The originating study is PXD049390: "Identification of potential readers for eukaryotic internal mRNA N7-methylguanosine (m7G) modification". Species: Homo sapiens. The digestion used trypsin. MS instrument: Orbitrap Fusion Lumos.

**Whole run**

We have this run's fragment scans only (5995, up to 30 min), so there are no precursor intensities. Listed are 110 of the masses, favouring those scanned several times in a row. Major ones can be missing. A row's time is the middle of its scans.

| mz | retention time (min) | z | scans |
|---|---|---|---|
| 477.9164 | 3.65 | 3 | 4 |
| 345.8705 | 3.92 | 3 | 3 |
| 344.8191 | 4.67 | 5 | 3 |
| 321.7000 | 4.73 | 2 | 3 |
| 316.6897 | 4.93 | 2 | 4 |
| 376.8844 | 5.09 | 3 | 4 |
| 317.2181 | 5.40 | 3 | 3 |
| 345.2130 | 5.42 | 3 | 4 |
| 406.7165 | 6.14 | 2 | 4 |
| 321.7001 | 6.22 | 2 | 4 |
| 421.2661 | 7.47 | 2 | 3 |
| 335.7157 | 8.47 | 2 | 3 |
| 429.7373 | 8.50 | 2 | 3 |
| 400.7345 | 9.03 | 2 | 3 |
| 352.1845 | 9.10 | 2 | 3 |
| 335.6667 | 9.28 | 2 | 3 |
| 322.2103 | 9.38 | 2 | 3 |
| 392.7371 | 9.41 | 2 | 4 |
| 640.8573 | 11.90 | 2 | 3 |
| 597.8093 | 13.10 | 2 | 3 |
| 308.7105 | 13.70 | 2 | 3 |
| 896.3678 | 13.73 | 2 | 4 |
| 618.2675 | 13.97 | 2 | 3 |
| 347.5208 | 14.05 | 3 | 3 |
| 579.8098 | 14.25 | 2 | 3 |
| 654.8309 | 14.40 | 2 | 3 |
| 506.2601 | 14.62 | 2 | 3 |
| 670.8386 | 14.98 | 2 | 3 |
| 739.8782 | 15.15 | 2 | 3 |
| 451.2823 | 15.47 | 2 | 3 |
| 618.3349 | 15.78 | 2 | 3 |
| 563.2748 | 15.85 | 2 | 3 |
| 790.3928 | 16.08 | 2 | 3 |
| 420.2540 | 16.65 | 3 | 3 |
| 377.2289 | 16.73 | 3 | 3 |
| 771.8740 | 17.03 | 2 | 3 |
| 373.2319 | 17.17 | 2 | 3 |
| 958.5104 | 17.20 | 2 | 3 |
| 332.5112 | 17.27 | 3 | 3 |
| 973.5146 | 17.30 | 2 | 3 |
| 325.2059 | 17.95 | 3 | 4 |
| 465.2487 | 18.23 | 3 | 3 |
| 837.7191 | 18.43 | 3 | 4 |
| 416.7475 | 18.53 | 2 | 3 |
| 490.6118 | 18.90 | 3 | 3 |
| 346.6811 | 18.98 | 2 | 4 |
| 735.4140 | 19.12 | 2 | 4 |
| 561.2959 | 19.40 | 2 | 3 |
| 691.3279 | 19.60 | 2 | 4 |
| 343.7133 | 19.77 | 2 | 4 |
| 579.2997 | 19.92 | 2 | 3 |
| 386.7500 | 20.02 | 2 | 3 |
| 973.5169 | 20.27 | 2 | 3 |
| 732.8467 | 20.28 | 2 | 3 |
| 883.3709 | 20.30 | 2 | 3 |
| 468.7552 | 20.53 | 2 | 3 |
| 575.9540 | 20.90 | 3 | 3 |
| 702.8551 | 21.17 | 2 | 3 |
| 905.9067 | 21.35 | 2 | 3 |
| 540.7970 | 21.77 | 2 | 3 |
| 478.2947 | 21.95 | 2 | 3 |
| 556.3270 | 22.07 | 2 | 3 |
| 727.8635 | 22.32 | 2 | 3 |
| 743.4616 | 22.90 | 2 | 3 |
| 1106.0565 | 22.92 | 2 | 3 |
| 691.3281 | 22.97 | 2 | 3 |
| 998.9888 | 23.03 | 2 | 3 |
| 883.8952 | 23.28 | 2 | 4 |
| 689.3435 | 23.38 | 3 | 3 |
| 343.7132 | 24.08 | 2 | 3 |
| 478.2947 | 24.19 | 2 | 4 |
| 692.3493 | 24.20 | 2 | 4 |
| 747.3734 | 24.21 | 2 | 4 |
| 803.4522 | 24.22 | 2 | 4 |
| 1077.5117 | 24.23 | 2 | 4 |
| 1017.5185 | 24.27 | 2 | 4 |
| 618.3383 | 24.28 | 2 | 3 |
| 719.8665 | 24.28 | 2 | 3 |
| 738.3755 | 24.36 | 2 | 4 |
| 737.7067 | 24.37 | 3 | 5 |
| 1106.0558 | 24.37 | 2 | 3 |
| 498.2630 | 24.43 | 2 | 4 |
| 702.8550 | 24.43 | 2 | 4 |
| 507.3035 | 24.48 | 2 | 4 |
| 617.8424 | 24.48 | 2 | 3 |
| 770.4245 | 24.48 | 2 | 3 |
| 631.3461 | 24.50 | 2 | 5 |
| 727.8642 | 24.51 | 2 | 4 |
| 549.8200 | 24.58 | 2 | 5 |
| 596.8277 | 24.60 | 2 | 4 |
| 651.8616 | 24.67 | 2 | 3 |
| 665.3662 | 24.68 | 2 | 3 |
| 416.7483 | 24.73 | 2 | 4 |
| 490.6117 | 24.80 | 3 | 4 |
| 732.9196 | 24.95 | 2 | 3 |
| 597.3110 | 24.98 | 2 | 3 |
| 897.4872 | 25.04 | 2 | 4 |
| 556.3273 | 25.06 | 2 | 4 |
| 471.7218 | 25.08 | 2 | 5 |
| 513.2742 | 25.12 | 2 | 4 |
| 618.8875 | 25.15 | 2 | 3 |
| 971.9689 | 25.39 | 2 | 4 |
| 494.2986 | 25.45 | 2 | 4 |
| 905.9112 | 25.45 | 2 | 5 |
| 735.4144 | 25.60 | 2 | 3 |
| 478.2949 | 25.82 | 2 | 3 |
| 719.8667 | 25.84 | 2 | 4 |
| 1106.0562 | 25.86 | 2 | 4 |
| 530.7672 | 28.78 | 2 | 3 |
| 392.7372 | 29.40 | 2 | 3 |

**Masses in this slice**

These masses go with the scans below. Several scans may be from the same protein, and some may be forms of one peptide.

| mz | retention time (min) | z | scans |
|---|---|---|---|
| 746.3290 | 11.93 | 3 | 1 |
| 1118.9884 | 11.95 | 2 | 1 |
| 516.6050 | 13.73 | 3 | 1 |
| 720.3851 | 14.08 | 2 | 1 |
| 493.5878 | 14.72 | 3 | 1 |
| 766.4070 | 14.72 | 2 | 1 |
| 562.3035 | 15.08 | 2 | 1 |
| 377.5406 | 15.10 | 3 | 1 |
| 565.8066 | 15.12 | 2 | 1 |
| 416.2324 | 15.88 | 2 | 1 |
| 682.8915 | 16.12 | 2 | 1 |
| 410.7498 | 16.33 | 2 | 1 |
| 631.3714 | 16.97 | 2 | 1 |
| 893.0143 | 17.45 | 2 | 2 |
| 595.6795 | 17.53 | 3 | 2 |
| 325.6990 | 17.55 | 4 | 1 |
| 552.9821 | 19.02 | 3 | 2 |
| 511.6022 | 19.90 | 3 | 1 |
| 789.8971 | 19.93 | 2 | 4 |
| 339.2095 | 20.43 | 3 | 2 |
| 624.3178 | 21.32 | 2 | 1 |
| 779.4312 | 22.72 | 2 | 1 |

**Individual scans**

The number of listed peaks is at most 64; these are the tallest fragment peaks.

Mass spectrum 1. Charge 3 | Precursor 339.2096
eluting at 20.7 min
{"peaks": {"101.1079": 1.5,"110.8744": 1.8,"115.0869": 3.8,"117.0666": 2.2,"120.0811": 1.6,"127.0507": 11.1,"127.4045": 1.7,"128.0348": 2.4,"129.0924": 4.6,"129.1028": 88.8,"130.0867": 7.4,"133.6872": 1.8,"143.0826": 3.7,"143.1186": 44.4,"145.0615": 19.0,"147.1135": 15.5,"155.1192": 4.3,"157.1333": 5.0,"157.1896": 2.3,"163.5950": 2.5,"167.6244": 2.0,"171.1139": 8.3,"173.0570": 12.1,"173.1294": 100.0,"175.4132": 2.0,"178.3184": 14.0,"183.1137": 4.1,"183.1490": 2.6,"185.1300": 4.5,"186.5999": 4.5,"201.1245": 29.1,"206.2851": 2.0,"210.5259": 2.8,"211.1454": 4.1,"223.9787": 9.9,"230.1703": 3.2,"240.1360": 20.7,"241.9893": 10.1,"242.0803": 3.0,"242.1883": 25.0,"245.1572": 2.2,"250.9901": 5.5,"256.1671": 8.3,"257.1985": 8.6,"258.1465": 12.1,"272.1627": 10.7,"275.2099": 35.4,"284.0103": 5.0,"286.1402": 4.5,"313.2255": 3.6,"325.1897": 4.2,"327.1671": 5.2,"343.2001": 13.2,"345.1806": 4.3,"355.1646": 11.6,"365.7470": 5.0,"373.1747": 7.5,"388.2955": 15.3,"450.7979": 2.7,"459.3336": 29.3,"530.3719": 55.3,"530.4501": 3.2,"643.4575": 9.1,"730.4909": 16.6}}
Top candidate: N[Deamidated]GLSLAALKK (confidence 99%)
Protein: Histone H1.5 (H1-5, P16401)
Annotated peaks: 101.1079 Imm-K | 129.1028 y(1)-H2O | 130.0867 y(1)-NH3 | 145.0615 a(2) | 147.1135 y(1) | 173.0570 b(2) | 230.1703 y(4)++ | 256.1671 int(LAA) | 257.1985 y(2)-H2O | 258.1465 a(3) | 272.1627 int(SLA) | 275.2099 y(2) | 286.1402 b(3) | 313.2255 int(ALK) | 343.2001 int(SLAA) | 345.1806 a(4) | 355.1646 b(4)-H2O | 365.7470 y(7)++ | 373.1747 b(4) | 388.2955 y(3) | 450.7979 y(9)++ | 459.3336 y(4) | 530.3719 y(5) | 643.4575 y(6) | 730.4909 y(7)

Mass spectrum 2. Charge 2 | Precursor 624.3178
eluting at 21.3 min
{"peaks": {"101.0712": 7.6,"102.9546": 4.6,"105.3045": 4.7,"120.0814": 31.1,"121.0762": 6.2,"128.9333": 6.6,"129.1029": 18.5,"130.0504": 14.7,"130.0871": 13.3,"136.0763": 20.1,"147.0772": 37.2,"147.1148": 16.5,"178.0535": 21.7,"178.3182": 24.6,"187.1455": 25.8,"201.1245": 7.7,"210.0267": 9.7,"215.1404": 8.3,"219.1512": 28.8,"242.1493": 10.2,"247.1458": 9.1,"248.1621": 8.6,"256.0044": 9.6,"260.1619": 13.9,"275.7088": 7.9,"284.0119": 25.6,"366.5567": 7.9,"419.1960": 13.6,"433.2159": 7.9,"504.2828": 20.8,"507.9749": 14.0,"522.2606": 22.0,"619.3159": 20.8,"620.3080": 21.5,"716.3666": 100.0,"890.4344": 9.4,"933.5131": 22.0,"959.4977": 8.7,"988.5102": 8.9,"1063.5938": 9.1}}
Top candidate: VFDGIPPPYDK (confidence 95%)
Protein: Large ribosomal subunit protein uL13 (RPL13A, P40429) (or a close relative)
Annotated peaks: 120.0814 Imm-F | 129.1029 y(1)-H2O | 130.0871 y(1)-NH3 | 136.0763 Imm-Y | 147.1148 y(1) | 219.1512 a(2) | 247.1458 b(2) | 419.1960 b(4) | 522.2606 y(4) | 619.3159 y(5) | 716.3666 y(6)

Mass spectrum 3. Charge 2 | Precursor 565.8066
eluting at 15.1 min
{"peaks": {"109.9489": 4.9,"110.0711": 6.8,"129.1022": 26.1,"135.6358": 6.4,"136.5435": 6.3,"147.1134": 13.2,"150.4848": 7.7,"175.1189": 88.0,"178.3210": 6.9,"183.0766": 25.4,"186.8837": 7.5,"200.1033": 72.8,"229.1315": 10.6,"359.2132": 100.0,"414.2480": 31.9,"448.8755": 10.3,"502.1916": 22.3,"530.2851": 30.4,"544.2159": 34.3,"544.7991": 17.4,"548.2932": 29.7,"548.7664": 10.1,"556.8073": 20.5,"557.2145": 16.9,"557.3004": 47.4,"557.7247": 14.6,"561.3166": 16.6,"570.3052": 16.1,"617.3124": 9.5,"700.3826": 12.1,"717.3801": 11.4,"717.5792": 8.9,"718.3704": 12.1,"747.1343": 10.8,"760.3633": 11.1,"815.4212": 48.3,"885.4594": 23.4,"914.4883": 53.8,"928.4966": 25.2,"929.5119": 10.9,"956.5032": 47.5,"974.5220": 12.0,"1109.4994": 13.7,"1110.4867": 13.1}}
Top candidate: AQVDRFPAAR (confidence 99%)
Protein: Ribonuclease H1 (RNASEH1, O60930)
Annotated peaks: 175.1189 y(1) | 183.0766 b(2)-NH3 | 200.1033 b(2) | 229.1315 y(2)-NH3 | 359.2132 y(6)++ | 414.2480 y(4) | 530.2851 y(9)++ | 556.8073 parent-H2O++ | 557.3004 parent-NH3++ | 561.3166 y(5) | 570.3052 b(5) | 700.3826 y(6)-NH3 | 717.3801 b(6) | 815.4212 y(7)-NH3 | 885.4594 b(8) | 914.4883 y(8)-NH3 | 956.5032 b(9)

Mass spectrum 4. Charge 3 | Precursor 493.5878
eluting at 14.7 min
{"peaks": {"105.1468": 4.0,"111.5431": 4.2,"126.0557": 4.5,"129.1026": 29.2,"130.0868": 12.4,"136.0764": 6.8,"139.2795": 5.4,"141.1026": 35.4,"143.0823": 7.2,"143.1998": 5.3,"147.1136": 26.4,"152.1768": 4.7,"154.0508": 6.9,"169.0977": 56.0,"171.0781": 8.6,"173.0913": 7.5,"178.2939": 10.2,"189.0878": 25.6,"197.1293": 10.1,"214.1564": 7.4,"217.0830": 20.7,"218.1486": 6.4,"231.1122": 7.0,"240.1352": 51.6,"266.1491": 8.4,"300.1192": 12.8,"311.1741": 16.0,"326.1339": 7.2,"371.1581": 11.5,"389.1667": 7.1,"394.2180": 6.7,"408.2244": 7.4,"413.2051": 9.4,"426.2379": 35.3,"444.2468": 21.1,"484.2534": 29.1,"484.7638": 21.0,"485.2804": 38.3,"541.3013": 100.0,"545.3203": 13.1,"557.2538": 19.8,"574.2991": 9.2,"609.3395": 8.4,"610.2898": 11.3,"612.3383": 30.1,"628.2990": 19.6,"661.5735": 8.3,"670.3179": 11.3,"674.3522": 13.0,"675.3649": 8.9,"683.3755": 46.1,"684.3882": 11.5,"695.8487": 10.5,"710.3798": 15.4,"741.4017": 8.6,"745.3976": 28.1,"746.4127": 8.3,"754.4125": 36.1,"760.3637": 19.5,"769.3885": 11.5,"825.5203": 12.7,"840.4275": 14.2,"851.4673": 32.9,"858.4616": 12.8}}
Top candidate: SETAPAAPAAAPPAEK (confidence 98%)
Protein: Histone H1.2 (H1-2, P16403)
Annotated peaks: 129.1026 y(1)-H2O | 130.0868 y(1)-NH3 | 141.1026 int(AP-CO) | 143.0823 int(AA) | 147.1136 y(1) | 169.0977 int(AP) | 173.0913 int(TA) | 189.0878 a(2) | 217.0830 b(2) | 240.1352 int(APA) | 266.1491 int(APP) | 300.1192 b(3)-H2O | 311.1741 int(APAA) | 371.1581 b(4)-H2O | 389.1667 b(4) | 408.2244 int(PAAPA) | 426.2379 y(9)++ | 444.2468 y(4) | 541.3013 y(5) | 557.2538 b(6) | 610.2898 b(7)-H2O | 612.3383 y(6) | 628.2990 b(7) | 683.3755 y(7) | 754.4125 y(8) | 851.4673 y(9)

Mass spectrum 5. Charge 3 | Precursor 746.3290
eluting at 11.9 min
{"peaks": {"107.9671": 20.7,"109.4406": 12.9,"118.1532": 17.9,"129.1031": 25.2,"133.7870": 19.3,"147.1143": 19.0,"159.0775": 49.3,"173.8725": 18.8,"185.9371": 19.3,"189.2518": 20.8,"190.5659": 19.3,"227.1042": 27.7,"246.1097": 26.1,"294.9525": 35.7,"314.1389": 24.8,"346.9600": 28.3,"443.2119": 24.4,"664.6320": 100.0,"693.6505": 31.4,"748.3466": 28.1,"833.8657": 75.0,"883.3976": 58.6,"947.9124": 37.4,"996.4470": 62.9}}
Top candidate: SASPEVSEGHENQHGQESEAK (confidence 90%)
Protein: Ribonuclease H1 (RNASEH1, O60930)
Annotated peaks: 129.1031 y(1)-H2O | 147.1143 y(1) | 159.0775 b(2) | 227.1042 int(PE) | 246.1097 b(3) | 314.1389 int(SPE) | 443.2119 y(8)++ | 664.6320 y(18)+++ | 748.3466 y(7) | 833.8657 y(15)++ | 883.3976 y(16)++ | 947.9124 y(17)++ | 996.4470 y(18)++

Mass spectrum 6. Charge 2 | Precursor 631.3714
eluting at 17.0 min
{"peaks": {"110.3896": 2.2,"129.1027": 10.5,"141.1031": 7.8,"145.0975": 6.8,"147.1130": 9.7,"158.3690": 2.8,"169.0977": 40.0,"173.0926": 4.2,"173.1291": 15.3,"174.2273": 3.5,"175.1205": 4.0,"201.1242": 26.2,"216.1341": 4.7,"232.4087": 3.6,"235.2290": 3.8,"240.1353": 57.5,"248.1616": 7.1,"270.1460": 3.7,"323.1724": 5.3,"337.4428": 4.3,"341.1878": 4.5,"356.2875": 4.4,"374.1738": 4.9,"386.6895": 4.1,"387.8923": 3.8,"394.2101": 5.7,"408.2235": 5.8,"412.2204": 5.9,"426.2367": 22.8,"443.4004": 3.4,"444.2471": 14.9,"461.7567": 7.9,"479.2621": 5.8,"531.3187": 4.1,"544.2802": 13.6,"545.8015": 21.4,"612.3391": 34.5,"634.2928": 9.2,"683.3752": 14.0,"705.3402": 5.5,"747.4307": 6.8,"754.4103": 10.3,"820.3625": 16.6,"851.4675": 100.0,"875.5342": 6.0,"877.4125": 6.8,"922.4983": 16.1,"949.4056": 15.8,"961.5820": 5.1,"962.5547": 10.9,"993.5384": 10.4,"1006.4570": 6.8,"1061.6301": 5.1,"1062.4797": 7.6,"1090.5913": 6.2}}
Top candidate: SLVSKGTLVQ[Deamidated]TK (confidence 80%); alternatively anything else (confidence 20%)
Protein: Histone H1.4 (H1-4, P10412) (or a close relative), if the peptide is right
Annotated peaks: 129.1027 y(1)-H2O | 147.1130 y(1) | 173.1291 a(2) | 201.1242 b(2) | 248.1616 y(2) | 531.3187 y(10)++ | 747.4307 y(7) | 875.5342 y(8) | 962.5547 y(9) | 1061.6301 y(10)

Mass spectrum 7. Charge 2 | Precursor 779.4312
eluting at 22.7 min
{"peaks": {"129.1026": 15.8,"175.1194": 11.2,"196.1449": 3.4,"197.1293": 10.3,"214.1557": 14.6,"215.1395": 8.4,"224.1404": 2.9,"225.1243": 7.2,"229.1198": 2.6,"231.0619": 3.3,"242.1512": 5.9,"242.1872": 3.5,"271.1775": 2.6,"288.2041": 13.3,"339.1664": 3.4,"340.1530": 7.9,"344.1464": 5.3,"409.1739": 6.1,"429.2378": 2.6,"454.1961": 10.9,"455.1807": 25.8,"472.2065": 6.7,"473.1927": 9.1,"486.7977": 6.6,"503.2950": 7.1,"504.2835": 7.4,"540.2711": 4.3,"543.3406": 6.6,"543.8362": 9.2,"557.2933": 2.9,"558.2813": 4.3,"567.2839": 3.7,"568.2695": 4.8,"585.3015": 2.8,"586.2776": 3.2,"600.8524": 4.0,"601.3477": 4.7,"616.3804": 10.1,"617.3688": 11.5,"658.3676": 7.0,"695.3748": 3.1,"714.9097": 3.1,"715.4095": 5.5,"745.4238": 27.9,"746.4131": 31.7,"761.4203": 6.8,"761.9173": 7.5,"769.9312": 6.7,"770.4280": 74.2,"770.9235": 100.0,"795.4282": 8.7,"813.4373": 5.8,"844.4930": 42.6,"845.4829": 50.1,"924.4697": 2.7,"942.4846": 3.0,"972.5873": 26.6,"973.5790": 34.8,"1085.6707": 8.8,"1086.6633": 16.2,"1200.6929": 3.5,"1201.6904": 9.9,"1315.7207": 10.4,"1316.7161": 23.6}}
Top candidate: QLDDLKVELSQLR as its M+1 isotope (confidence 90%)
Protein: Large ribosomal subunit protein uL29 (RPL35, P42766)
Annotated peaks: 175.1194 y(1) | 214.1557 a(2) | 224.1404 b(2)-H2O | 225.1243 b(2)-NH3 | 229.1198 int(LD) | 231.0619 int(DD) | 242.1512 b(2) | 242.1872 int(LK) | 271.1775 y(2)-NH3 | 288.2041 y(2) | 339.1664 b(3)-H2O | 340.1530 b(3)-NH3 | 344.1464 int(LDD) | 429.2378 int(VELS) | 454.1961 b(4)-H2O | 455.1807 b(4)-NH3 | 472.2065 b(4) | 486.7977 y(8)++ | 503.2950 y(4) | 543.3406 y(9)++ | 567.2839 b(5)-H2O | 568.2695 b(5)-NH3 | 600.8524 y(10)++ | 616.3804 y(5) | 658.3676 y(11)++ | 695.3748 b(6)-H2O | 714.9097 y(12)++ | 715.4095 y(12)++ iso1 | 745.4238 y(6) | 769.9312 parent-H2O++ | 770.4280 parent-NH3++ | 770.9235 parent-NH3++ iso1 | 795.4282 b(7)-NH3 | 844.4930 y(7) | 924.4697 b(8)-NH3 | 972.5873 y(8) | 1085.6707 y(9) | 1200.6929 y(10) | 1201.6904 y(10) iso1 | 1315.7207 y(11) | 1316.7161 y(11) iso1

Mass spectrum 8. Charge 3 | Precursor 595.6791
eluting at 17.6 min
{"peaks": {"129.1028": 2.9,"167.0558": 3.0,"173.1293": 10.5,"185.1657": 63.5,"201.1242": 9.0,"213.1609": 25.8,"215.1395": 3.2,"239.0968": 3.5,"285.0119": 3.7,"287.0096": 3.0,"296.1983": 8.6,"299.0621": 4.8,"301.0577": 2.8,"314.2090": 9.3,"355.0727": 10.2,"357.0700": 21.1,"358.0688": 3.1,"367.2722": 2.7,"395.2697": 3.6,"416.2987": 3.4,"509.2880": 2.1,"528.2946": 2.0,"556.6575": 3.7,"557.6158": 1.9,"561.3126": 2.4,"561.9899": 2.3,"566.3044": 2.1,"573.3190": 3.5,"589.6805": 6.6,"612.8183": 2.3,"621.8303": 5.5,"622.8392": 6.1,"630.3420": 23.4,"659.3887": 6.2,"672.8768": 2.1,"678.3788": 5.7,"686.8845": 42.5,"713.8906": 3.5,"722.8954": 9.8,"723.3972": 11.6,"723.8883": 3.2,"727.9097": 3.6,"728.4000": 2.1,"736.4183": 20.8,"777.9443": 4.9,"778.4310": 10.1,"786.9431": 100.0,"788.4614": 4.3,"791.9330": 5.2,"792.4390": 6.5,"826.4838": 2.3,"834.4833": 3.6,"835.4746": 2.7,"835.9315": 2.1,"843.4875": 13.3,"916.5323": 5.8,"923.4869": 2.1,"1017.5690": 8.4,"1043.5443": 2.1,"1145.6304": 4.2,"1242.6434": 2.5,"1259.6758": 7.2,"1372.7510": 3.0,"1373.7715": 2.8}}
Top candidate: VLTVINQTQ[Deamidated]KENLRK (confidence 50%); alternatively VLTVINQTQKEN[Deamidated]LRK (confidence 35%); alternatively anything else (confidence 15%)
These differ only in where the modification sits.
Protein: Large ribosomal subunit protein uL29 (RPL35, P42766)
Annotated peaks (best match): 129.1028 y(1)-H2O | 173.1293 int(TV-CO) | 185.1657 a(2) | 201.1242 int(TV) | 213.1609 b(2) | 215.1395 int(LT) | 296.1983 b(3)-H2O | 314.2090 b(3) | 395.2697 b(4)-H2O | 416.2987 y(3) | 509.2880 y(8)++ | 573.3190 y(9)++ | 589.6805 parent-H2O+++ | 621.8303 y(10)-NH3++ | 630.3420 y(10)++ | 659.3887 y(5) | 678.3788 y(11)-NH3++ | 686.8845 y(11)++ | 727.9097 y(12)-NH3++ | 736.4183 y(12)++ | 777.9443 y(13)-H2O++ | 778.4310 y(13)-NH3++ | 786.9431 y(13)++ | 834.4833 y(14)-H2O++ | 843.4875 y(14)++ | 916.5323 y(7) | 1017.5690 y(8) | 1145.6304 y(9) | 1242.6434 y(10)-NH3 | 1259.6758 y(10) | 1372.7510 y(11)

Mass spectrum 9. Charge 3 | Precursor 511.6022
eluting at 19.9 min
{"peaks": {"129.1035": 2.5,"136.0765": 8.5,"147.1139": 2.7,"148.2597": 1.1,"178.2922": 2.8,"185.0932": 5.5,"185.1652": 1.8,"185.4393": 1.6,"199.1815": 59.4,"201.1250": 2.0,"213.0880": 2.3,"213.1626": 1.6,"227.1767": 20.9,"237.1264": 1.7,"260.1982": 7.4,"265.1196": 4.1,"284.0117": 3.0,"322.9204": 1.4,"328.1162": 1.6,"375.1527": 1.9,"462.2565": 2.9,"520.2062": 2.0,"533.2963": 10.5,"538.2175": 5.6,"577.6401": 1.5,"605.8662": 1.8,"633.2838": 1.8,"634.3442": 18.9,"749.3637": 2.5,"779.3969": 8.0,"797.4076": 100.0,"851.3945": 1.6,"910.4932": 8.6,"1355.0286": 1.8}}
Top candidate: not identified

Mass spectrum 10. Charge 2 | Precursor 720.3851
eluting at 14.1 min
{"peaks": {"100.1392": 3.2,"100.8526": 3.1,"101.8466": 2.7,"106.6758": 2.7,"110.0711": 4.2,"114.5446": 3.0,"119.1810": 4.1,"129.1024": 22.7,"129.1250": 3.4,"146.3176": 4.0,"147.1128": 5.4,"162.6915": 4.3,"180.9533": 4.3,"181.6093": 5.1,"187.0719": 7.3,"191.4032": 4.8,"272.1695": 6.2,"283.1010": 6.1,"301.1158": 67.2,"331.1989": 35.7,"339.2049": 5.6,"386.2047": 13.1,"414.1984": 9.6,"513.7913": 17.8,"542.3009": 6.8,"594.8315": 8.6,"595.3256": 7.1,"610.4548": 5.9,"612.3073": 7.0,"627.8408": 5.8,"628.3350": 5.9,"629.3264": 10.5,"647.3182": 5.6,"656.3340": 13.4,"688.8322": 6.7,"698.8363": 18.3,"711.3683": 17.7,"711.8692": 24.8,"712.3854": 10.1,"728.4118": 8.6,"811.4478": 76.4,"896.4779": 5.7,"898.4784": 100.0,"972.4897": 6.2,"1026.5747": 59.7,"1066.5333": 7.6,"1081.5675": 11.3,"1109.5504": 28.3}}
Top candidate: DANIKSPTAQAAPR (confidence 99%)
Protein: Isoform 2 of KH domain-containing RNA-binding protein QKI (QKI, Q96PU8-3) (or a close relative)
Annotated peaks: 187.0719 b(2) | 272.1695 y(2) | 283.1010 b(3)-H2O | 301.1158 b(3) | 386.2047 a(4) | 414.1984 b(4) | 513.7913 y(10)++ | 542.3009 b(5) | 612.3073 b(6)-NH3 | 629.3264 b(6) | 711.8692 parent-NH3++ | 811.4478 y(8) | 898.4784 b(9) | 1026.5747 y(10)

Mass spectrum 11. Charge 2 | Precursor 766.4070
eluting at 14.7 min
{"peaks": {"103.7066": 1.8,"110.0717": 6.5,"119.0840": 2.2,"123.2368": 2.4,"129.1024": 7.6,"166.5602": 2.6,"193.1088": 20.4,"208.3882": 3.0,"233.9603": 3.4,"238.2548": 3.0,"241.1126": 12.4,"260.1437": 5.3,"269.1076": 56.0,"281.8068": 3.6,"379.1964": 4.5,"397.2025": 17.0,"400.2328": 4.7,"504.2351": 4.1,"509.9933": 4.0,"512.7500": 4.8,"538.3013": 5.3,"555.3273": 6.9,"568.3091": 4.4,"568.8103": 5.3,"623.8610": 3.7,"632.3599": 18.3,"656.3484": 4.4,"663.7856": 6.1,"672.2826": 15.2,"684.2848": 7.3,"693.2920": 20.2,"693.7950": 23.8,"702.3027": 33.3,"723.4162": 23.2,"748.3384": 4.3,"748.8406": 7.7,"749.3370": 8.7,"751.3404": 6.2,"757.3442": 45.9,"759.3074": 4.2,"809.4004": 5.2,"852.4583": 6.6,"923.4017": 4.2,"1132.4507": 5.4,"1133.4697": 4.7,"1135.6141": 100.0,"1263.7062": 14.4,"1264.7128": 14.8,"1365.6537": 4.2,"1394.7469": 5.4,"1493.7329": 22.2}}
Top candidate: HMKPSVEPAPPVSR (confidence 90%)
Protein: Ribonuclease H1 (RNASEH1, O60930)
Annotated peaks: 110.0717 Imm-H | 241.1126 a(2) | 260.1437 int(MK) | 269.1076 b(2) | 379.1964 b(3)-H2O | 397.2025 b(3) | 538.3013 y(5)-NH3 | 555.3273 y(5) | 568.3091 y(11)++ | 568.8103 y(11)++ iso1 | 632.3599 y(12)++ | 723.4162 y(7) | 809.4004 b(7) | 852.4583 y(8) | 1135.6141 y(11) | 1263.7062 y(12) | 1264.7128 y(12) iso1 | 1394.7469 y(13)

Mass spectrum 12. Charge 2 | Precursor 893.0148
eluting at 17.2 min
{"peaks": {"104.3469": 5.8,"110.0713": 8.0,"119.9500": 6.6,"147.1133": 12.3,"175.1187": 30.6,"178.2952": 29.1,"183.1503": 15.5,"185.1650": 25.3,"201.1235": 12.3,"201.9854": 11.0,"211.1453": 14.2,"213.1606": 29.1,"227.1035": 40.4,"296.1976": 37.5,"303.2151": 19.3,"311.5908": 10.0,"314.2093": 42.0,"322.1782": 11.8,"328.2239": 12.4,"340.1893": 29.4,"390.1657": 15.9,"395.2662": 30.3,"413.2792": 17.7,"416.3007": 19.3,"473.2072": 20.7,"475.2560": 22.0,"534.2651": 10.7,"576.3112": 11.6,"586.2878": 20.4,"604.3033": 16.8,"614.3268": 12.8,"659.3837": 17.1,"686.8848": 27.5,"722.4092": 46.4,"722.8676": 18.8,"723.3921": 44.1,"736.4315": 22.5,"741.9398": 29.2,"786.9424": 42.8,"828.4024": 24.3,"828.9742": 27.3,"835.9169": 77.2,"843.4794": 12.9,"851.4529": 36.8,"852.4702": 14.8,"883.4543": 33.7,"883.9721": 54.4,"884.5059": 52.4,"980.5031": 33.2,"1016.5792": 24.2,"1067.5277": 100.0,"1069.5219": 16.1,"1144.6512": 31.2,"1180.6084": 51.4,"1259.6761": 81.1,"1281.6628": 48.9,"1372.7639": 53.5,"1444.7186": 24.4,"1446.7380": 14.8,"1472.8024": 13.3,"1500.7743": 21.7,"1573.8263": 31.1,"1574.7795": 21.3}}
Top candidate: VLTVIN[Deamidated]QTQKENLRK (confidence 85%); alternatively VLTVINQ[Deamidated]TQKENLRK (confidence 10%)
These differ only in where the modification sits.
Protein: Large ribosomal subunit protein uL29 (RPL35, P42766)
Annotated peaks (best match): 147.1133 y(1) | 185.1650 a(2) | 213.1606 b(2) | 296.1976 b(3)-H2O | 303.2151 y(2) | 314.2093 b(3) | 395.2662 b(4)-H2O | 413.2792 b(4) | 416.3007 y(3) | 659.3837 y(5) | 686.8848 y(11)++ | 786.9424 y(13)++ | 843.4794 y(14)++ | 884.5059 parent-NH3++ | 1016.5792 y(8) | 1144.6512 y(9) | 1259.6761 y(10) | 1372.7639 y(11)

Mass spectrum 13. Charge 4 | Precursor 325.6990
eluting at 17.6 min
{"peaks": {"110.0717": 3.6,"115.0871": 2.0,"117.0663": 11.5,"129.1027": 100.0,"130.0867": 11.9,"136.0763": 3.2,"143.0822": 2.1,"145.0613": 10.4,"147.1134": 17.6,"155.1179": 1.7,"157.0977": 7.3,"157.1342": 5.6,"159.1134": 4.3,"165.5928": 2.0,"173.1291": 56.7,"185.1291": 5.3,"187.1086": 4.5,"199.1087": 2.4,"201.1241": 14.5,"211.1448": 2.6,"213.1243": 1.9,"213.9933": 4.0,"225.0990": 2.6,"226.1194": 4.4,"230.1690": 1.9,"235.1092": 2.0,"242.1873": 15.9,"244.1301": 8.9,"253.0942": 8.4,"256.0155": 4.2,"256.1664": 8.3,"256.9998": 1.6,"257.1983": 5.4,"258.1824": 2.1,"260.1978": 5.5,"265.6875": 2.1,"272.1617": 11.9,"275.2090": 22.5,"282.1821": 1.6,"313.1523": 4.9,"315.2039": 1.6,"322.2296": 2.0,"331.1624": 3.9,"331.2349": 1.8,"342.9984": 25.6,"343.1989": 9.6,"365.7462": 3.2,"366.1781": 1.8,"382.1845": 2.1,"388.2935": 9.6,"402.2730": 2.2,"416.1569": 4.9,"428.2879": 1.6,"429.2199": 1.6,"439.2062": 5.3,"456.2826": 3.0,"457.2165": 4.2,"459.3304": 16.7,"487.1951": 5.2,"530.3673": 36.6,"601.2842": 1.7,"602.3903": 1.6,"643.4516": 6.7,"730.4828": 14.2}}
Relative to scan 1, the neutral mass is about 284.16 Da heavier. The peaks in common include scan 1's y(2), y(3), y(4), y(4)++, y(5), y(6), y(7) and y(7)++. Shifted by that mass: scan 1's b(2) to 457.2165 (b(4) here).
Top candidate: ERNGLSLAALKK (confidence 99%)
Protein: Histone H1.5 (H1-5, P16401)
Annotated peaks: 129.1027 y(1)-H2O | 130.0867 y(1)-NH3 | 147.1134 y(1) | 230.1690 y(4)++ | 256.1664 int(LAA) | 257.1983 y(2)-H2O | 258.1824 y(2)-NH3 | 265.6875 y(5)++ | 272.1617 int(SLA) | 275.2090 y(2) | 322.2296 y(6)++ | 343.1989 int(SLAA) | 365.7462 y(7)++ | 382.1845 b(3)-H2O | 388.2935 y(3) | 429.2199 a(4) | 439.2062 b(4)-H2O | 457.2165 b(4) | 459.3304 y(4) | 530.3673 y(5) | 643.4516 y(6) | 730.4828 y(7)

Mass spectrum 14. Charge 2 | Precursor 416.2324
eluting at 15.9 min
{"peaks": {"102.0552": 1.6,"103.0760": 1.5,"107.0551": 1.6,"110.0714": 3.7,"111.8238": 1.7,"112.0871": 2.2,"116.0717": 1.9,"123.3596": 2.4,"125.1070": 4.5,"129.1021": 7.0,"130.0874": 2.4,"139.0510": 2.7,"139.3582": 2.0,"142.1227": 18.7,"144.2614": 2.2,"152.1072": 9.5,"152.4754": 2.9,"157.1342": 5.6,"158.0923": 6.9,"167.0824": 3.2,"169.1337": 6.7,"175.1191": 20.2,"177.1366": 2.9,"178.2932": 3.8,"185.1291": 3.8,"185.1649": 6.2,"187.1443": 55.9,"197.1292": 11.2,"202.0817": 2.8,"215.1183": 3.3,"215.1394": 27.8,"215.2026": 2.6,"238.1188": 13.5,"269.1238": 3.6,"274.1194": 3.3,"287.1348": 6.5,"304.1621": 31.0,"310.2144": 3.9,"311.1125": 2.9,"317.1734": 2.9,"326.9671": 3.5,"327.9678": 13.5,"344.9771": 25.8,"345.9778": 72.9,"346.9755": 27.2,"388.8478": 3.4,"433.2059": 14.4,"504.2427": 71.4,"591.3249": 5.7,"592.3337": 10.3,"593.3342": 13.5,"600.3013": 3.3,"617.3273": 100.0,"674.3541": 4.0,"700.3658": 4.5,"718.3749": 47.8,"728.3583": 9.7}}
Top candidate: LTIAEER (confidence 98%)
Protein: Small ribosomal subunit protein eS4, X isoform (RPS4X, P62701) (or a close relative)
Annotated peaks: 102.0552 Imm-E | 112.0871 Imm-R-NH3 | 157.1342 int(IA-CO) | 158.0923 y(1)-NH3 | 175.1191 y(1) | 185.1291 int(IA) | 187.1443 a(2) | 197.1292 b(2)-H2O | 215.1394 b(2) | 287.1348 y(2)-NH3 | 304.1621 y(2) | 310.2144 b(3)-H2O | 433.2059 y(3) | 504.2427 y(4) | 600.3013 y(5)-NH3 | 617.3273 y(5) | 700.3658 y(6)-H2O | 718.3749 y(6)

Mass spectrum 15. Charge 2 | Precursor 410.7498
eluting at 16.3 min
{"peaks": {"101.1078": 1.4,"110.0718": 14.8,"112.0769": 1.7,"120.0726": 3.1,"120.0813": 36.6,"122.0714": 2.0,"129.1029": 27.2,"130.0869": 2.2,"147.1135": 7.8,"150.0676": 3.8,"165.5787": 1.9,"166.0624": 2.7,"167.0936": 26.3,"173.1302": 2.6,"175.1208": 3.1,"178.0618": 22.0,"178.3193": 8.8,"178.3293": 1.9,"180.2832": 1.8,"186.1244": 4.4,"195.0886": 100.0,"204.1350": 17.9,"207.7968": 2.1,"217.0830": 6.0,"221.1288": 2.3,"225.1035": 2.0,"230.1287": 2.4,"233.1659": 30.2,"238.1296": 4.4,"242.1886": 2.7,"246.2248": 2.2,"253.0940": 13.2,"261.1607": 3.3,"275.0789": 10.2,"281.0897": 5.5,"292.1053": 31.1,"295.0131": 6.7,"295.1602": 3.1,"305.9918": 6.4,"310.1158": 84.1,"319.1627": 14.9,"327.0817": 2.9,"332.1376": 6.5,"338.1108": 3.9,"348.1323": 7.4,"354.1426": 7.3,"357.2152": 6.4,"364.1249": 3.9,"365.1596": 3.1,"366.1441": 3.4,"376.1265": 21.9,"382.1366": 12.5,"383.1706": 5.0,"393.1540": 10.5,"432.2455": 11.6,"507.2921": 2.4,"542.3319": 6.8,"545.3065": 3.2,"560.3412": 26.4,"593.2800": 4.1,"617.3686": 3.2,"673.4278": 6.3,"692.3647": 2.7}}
Top candidate: FIKIDGK (confidence 70%); alternatively FLKIDGK (confidence 25%)
The I/L forms fit the peaks equally well.
Protein: Small ribosomal subunit protein eS4, X isoform (RPS4X, P62701) (or a close relative)
Annotated peaks (best match): 101.1078 Imm-K | 120.0813 Imm-F | 129.1029 y(1)-H2O | 130.0869 y(1)-NH3 | 147.1135 y(1) | 186.1244 y(2)-H2O | 204.1350 y(2) | 233.1659 a(2) | 261.1607 b(2) | 319.1627 y(3) | 357.2152 int(KID) | 432.2455 y(4) | 542.3319 y(5)-H2O | 560.3412 y(5) | 617.3686 b(5) | 673.4278 y(6)

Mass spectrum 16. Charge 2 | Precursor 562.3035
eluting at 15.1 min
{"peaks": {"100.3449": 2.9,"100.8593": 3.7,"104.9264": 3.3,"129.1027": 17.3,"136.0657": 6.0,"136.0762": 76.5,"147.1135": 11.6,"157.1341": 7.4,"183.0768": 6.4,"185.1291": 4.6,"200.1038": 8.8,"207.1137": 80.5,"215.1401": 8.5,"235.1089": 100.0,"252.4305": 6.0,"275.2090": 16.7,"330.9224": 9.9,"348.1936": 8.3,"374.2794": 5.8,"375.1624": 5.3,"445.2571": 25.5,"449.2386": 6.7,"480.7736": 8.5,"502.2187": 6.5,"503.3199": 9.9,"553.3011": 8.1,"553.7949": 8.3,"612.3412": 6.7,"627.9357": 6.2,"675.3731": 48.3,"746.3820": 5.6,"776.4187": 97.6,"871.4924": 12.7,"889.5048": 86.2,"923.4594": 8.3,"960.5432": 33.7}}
Top candidate: YALTGDEVKK (confidence 99%)
Protein: Small ribosomal subunit protein eS4, X isoform (RPS4X, P62701) (or a close relative)
Annotated peaks: 129.1027 y(1)-H2O | 136.0762 Imm-Y | 147.1135 y(1) | 157.1341 int(AL-CO) | 185.1291 int(AL) | 207.1137 a(2) | 215.1401 int(LT) | 235.1089 b(2) | 275.2090 y(2) | 348.1936 b(3) | 374.2794 y(3) | 445.2571 y(8)++ | 449.2386 b(4) | 480.7736 y(9)++ | 503.3199 y(4) | 553.3011 parent-H2O++ | 553.7949 parent-NH3++ | 675.3731 y(6) | 776.4187 y(7) | 871.4924 y(8)-H2O | 889.5048 y(8) | 960.5432 y(9)

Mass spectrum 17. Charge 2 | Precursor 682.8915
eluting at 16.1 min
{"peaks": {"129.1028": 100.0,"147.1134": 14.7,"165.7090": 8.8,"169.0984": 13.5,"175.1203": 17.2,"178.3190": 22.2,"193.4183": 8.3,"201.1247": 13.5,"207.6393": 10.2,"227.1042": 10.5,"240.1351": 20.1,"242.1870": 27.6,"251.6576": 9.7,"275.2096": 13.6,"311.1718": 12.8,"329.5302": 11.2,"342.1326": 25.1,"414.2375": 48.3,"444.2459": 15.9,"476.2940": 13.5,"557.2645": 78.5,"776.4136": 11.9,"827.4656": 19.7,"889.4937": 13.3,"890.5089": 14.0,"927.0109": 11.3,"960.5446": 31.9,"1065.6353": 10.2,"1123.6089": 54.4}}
Compared with scan 16, the neutral mass is about 241.18 Da heavier. Shared peaks include that scan's y(1), y(2), y(7), y(8) and y(9). Shifted by that mass: that scan's b(2) to 476.2940 (b(4) here).
Top candidate: LKYALTGDEVKK (confidence 95%)
Protein: Small ribosomal subunit protein eS4, X isoform (RPS4X, P62701) (or a close relative)
Annotated peaks: 129.1028 y(1)-H2O | 147.1134 y(1) | 242.1870 b(2) | 275.2096 y(2) | 476.2940 b(4) | 776.4136 y(7) | 889.4937 y(8) | 960.5446 y(9) | 1123.6089 y(10)

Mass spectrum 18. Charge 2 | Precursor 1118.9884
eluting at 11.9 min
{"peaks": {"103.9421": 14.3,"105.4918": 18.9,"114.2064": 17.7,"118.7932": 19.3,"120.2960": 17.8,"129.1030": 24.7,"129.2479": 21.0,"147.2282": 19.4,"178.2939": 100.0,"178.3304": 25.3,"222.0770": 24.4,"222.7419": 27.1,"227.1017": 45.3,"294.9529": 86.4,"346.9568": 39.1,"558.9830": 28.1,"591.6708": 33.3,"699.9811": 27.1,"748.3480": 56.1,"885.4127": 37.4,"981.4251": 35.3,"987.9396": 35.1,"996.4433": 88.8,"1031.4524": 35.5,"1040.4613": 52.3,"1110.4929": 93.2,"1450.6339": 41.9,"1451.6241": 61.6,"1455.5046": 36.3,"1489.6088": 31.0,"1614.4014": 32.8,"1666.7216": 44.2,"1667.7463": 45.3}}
Top candidate: SASPEVSEGHENQHGQESEAK (confidence 90%)
Protein: Ribonuclease H1 (RNASEH1, O60930)
Annotated peaks: 129.1030 y(1)-H2O | 748.3480 y(7) | 885.4127 y(8) | 981.4251 b(10) | 987.9396 y(18)-NH3++ | 996.4433 y(18)++ | 1031.4524 y(19)-NH3++ | 1110.4929 parent-NH3++ | 1450.6339 y(13) | 1489.6088 b(14) | 1666.7216 y(15)

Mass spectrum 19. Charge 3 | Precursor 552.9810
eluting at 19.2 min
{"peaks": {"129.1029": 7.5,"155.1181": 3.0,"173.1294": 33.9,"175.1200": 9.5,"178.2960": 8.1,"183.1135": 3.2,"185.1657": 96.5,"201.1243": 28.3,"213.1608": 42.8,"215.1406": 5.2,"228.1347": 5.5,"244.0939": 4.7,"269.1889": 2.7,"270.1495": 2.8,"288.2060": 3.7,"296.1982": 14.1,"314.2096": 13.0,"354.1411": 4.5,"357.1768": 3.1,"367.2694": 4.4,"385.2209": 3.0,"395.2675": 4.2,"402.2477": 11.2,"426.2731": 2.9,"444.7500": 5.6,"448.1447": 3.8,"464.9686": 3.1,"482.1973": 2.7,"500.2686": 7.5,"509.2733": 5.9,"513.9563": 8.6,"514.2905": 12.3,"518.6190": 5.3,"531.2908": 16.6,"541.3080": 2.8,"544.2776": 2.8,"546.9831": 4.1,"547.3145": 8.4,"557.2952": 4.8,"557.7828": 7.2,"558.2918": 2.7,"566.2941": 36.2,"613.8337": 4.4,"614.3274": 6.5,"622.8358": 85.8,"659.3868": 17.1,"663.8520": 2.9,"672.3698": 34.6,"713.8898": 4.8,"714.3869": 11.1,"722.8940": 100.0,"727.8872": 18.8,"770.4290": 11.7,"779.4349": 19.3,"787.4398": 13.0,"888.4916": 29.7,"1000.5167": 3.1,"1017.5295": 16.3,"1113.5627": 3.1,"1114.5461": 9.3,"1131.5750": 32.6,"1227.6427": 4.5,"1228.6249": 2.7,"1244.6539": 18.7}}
Against scan 12, this peptide measures about 128.09 Da lighter. Recurring here: that scan's b(2) and b(3). Moved by the same mass: that scan's y(2) to 175.1200 (y(1) here), y(3) to 288.2060 (y(2) here), y(5) to 531.2908 (y(4) here), y(8) to 888.4916 (y(7) here), y(10) to 1131.5750 (y(9) here).
Top candidate: VLTVINQ[Deamidated]TQKENLR (confidence 99%)
Protein: Large ribosomal subunit protein uL29 (RPL35, P42766)
Annotated peaks: 173.1294 int(TV-CO) | 175.1200 y(1) | 183.1135 int(TV-H2O) | 185.1657 a(2) | 201.1243 int(TV) | 213.1608 b(2) | 215.1406 int(LT) | 228.1347 int(IN) | 244.0939 int(NQ[Deamidated]) | 288.2060 y(2) | 296.1982 b(3)-H2O | 314.2096 b(3) | 357.1768 int(INQ[Deamidated]) | 385.2209 y(3)-NH3 | 395.2675 b(4)-H2O | 402.2477 y(3) | 444.7500 y(7)++ | 500.2686 y(8)-H2O++ | 509.2733 y(8)++ | 531.2908 y(4) | 546.9831 parent-H2O+++ | 547.3145 parent-NH3+++ | 557.2952 y(9)-H2O++ | 557.7828 y(9)-NH3++ | 566.2941 y(9)++ | 613.8337 y(10)-H2O++ | 614.3274 y(10)-NH3++ | 622.8358 y(10)++ | 659.3868 y(5) | 663.8520 y(11)-NH3++ | 672.3698 y(11)++ | 713.8898 y(12)-H2O++ | 714.3869 y(12)-NH3++ | 722.8940 y(12)++ | 779.4349 y(13)++ | 787.4398 y(6) | 888.4916 y(7) | 1000.5167 y(8)-NH3 | 1017.5295 y(8) | 1113.5627 y(9)-H2O | 1114.5461 y(9)-NH3 | 1131.5750 y(9) | 1227.6427 y(10)-NH3 | 1244.6539 y(10)

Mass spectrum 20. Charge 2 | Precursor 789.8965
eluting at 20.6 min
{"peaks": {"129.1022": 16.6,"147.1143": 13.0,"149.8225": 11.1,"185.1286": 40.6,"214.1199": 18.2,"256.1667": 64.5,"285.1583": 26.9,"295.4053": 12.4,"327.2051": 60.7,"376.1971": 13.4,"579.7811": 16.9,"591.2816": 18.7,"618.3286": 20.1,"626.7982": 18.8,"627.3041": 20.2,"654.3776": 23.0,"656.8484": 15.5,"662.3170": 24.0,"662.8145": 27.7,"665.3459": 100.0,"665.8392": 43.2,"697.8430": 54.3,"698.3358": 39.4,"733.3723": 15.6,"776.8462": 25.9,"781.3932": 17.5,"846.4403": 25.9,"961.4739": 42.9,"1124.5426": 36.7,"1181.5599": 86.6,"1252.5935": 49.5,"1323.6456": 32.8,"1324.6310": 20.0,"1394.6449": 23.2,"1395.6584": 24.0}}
Top candidate: ALAAAGYDVEKNNSR (confidence 99%)
Protein: Histone H1.4 (H1-4, P10412) (or a close relative)
Annotated peaks: 185.1286 b(2) | 214.1199 int(AAA) | 256.1667 b(3) | 327.2051 b(4) | 376.1971 y(3) | 591.2816 y(10)++ | 618.3286 b(7) | 626.7982 y(11)++ | 627.3041 y(11)++ iso1 | 662.3170 y(12)++ | 662.8145 y(12)++ iso1 | 697.8430 y(13)++ | 781.3932 parent-NH3++ | 846.4403 y(7) | 961.4739 b(10) | 1124.5426 y(9) | 1181.5599 y(10) | 1252.5935 y(11) | 1323.6456 y(12) | 1394.6449 y(13) | 1395.6584 y(13) iso1

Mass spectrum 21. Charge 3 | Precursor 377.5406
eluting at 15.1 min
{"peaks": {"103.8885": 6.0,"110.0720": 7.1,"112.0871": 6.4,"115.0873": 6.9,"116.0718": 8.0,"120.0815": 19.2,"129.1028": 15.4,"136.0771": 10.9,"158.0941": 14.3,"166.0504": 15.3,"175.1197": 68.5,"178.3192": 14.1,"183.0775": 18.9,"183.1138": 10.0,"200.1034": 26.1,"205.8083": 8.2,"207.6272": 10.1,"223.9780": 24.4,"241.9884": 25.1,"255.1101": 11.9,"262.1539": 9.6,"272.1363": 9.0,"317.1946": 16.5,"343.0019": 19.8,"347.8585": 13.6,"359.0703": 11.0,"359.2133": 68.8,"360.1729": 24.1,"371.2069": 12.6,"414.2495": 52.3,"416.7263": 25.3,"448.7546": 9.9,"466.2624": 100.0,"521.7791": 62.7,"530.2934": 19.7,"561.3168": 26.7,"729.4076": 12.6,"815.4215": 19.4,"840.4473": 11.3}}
The same neutral mass as scan 3, at another charge and at about the same time. Shared peaks include that scan's b(2), y(1), y(4), y(5), y(6)++ and y(9)++.
Top candidate: AQVDRFPAAR (confidence 99%)
Protein: Ribonuclease H1 (RNASEH1, O60930)
Annotated peaks: 112.0871 Imm-R-NH3 | 120.0815 Imm-F | 158.0941 y(1)-NH3 | 175.1197 y(1) | 183.0775 b(2)-NH3 | 200.1034 b(2) | 207.6272 y(4)++ | 272.1363 int(DR) | 317.1946 y(3) | 359.2133 y(6)++ | 371.2069 int(VDR) | 414.2495 y(4) | 416.7263 y(7)++ | 466.2624 y(8)++ | 521.7791 y(9)-NH3++ | 530.2934 y(9)++ | 561.3168 y(5) | 815.4215 y(7)-NH3

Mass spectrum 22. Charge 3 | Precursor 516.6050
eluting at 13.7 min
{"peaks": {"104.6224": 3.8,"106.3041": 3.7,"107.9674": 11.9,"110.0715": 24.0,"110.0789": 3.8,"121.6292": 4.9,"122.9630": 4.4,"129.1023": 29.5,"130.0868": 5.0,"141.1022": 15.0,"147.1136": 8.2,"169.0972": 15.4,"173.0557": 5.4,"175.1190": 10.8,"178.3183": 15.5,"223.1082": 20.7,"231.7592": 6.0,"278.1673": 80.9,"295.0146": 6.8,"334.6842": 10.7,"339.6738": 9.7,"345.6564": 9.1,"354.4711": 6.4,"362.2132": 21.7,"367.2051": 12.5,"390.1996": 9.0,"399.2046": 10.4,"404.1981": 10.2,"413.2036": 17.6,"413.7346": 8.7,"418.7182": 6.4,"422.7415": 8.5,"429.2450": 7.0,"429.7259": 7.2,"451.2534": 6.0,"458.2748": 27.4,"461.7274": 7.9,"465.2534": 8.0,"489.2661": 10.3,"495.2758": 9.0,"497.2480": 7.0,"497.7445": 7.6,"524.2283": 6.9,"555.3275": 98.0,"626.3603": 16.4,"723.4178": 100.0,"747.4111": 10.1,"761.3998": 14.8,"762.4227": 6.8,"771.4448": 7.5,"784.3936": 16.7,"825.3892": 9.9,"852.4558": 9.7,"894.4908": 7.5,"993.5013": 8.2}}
Compared with scan 11, this peptide measures about 15.99 Da heavier. The peaks in common include scan 11's y(5), y(7) and y(8). Moved by the same mass: that scan's b(3) to 413.2036, b(7) to 825.3892.
Top candidate: HM[Oxidation]KPSVEPAPPVSR (confidence 99%)
Protein: Ribonuclease H1 (RNASEH1, O60930)
Annotated peaks: 110.0715 Imm-H | 141.1022 int(PA-CO) | 169.0972 int(PA) | 175.1190 y(1) | 278.1673 y(5)++ | 339.6738 b(6)-H2O++ | 362.2132 y(7)++ | 404.1981 b(7)-H2O++ | 413.2036 b(3) | 458.2748 y(4) | 461.7274 b(8)++ | 495.2758 parent-CH4SO+++ | 497.2480 b(9)++ | 555.3275 y(5) | 626.3603 y(6) | 723.4178 y(7) | 761.3998 b(7)-CH4SO | 825.3892 b(7) | 852.4558 y(8) | 993.5013 b(9)

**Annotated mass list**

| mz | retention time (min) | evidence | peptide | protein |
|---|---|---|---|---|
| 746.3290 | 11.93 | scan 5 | SASPEVSEGHENQHGQESEAK | RNASEH1 |
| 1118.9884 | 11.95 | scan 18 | SASPEVSEGHENQHGQESEAK | RNASEH1 |
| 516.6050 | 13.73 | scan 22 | HM[Oxidation]KPSVEPAPPVSR | RNASEH1 |
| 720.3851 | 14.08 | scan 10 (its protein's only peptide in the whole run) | DANIKSPTAQAAPR | QKI (or a close relative) (rests on one peptide) |
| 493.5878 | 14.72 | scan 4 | SETAPAAPAAAPPAEK | H1-2 |
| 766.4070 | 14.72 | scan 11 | HMKPSVEPAPPVSR | RNASEH1 |
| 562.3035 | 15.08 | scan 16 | YALTGDEVKK | RPS4X (or a close relative) |
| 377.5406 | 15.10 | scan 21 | AQVDRFPAAR | RNASEH1 |
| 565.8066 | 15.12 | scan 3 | AQVDRFPAAR | RNASEH1 |
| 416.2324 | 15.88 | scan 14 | LTIAEER | RPS4X (or a close relative) |
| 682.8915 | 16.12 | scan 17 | LKYALTGDEVKK | RPS4X (or a close relative) |
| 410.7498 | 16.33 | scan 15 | FIKIDGK (I or L uncertain) | RPS4X (or a close relative) |
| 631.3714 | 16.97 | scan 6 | SLVSKGTLVQ[Deamidated]TK (uncertain) | H1-4 (or a close relative), if the peptide is right |
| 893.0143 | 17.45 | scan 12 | VLTVIN[Deamidated]QTQKENLRK (site uncertain) | RPL35 |
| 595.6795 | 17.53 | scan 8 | VLTVINQTQ[Deamidated]KENLRK (site uncertain) | RPL35 |
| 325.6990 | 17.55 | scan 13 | ERNGLSLAALKK | H1-5 |
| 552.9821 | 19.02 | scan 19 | VLTVINQ[Deamidated]TQKENLR | RPL35 |
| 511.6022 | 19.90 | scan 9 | unlabelled | - |
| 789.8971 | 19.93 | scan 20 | ALAAAGYDVEKNNSR | H1-4 (or a close relative) |
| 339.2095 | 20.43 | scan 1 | N[Deamidated]GLSLAALKK | H1-5 |
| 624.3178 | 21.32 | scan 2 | VFDGIPPPYDK | RPL13A (or a close relative) |
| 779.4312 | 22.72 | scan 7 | QLDDLKVELSQLR as its M+1 isotope | RPL35 |

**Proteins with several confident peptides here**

- Scans 1 and 13: 2 peptides of Histone H1.5 (H1-5, P16401). These scans cover residues 56-67 of its 226 residues.
- Scans 3, 5, 11, 18, 21 and 22: 3 peptides of Ribonuclease H1 (RNASEH1, O60930). These scans cover residues 48-57, 74-94 and 117-130 of its 286 residues.
- Scans 7, 8, 12 and 19: 3 peptides of Large ribosomal subunit protein uL29 (RPL35, P42766). These scans cover residues 20-32 and 57-71 of its 123 residues.
- Scans 14, 15, 16 and 17: 4 peptides of Small ribosomal subunit protein eS4, X isoform (RPS4X, P62701). These scans cover residues 52-63, 69-75 and 246-252 of its 263 residues. Each could also come from a close relative.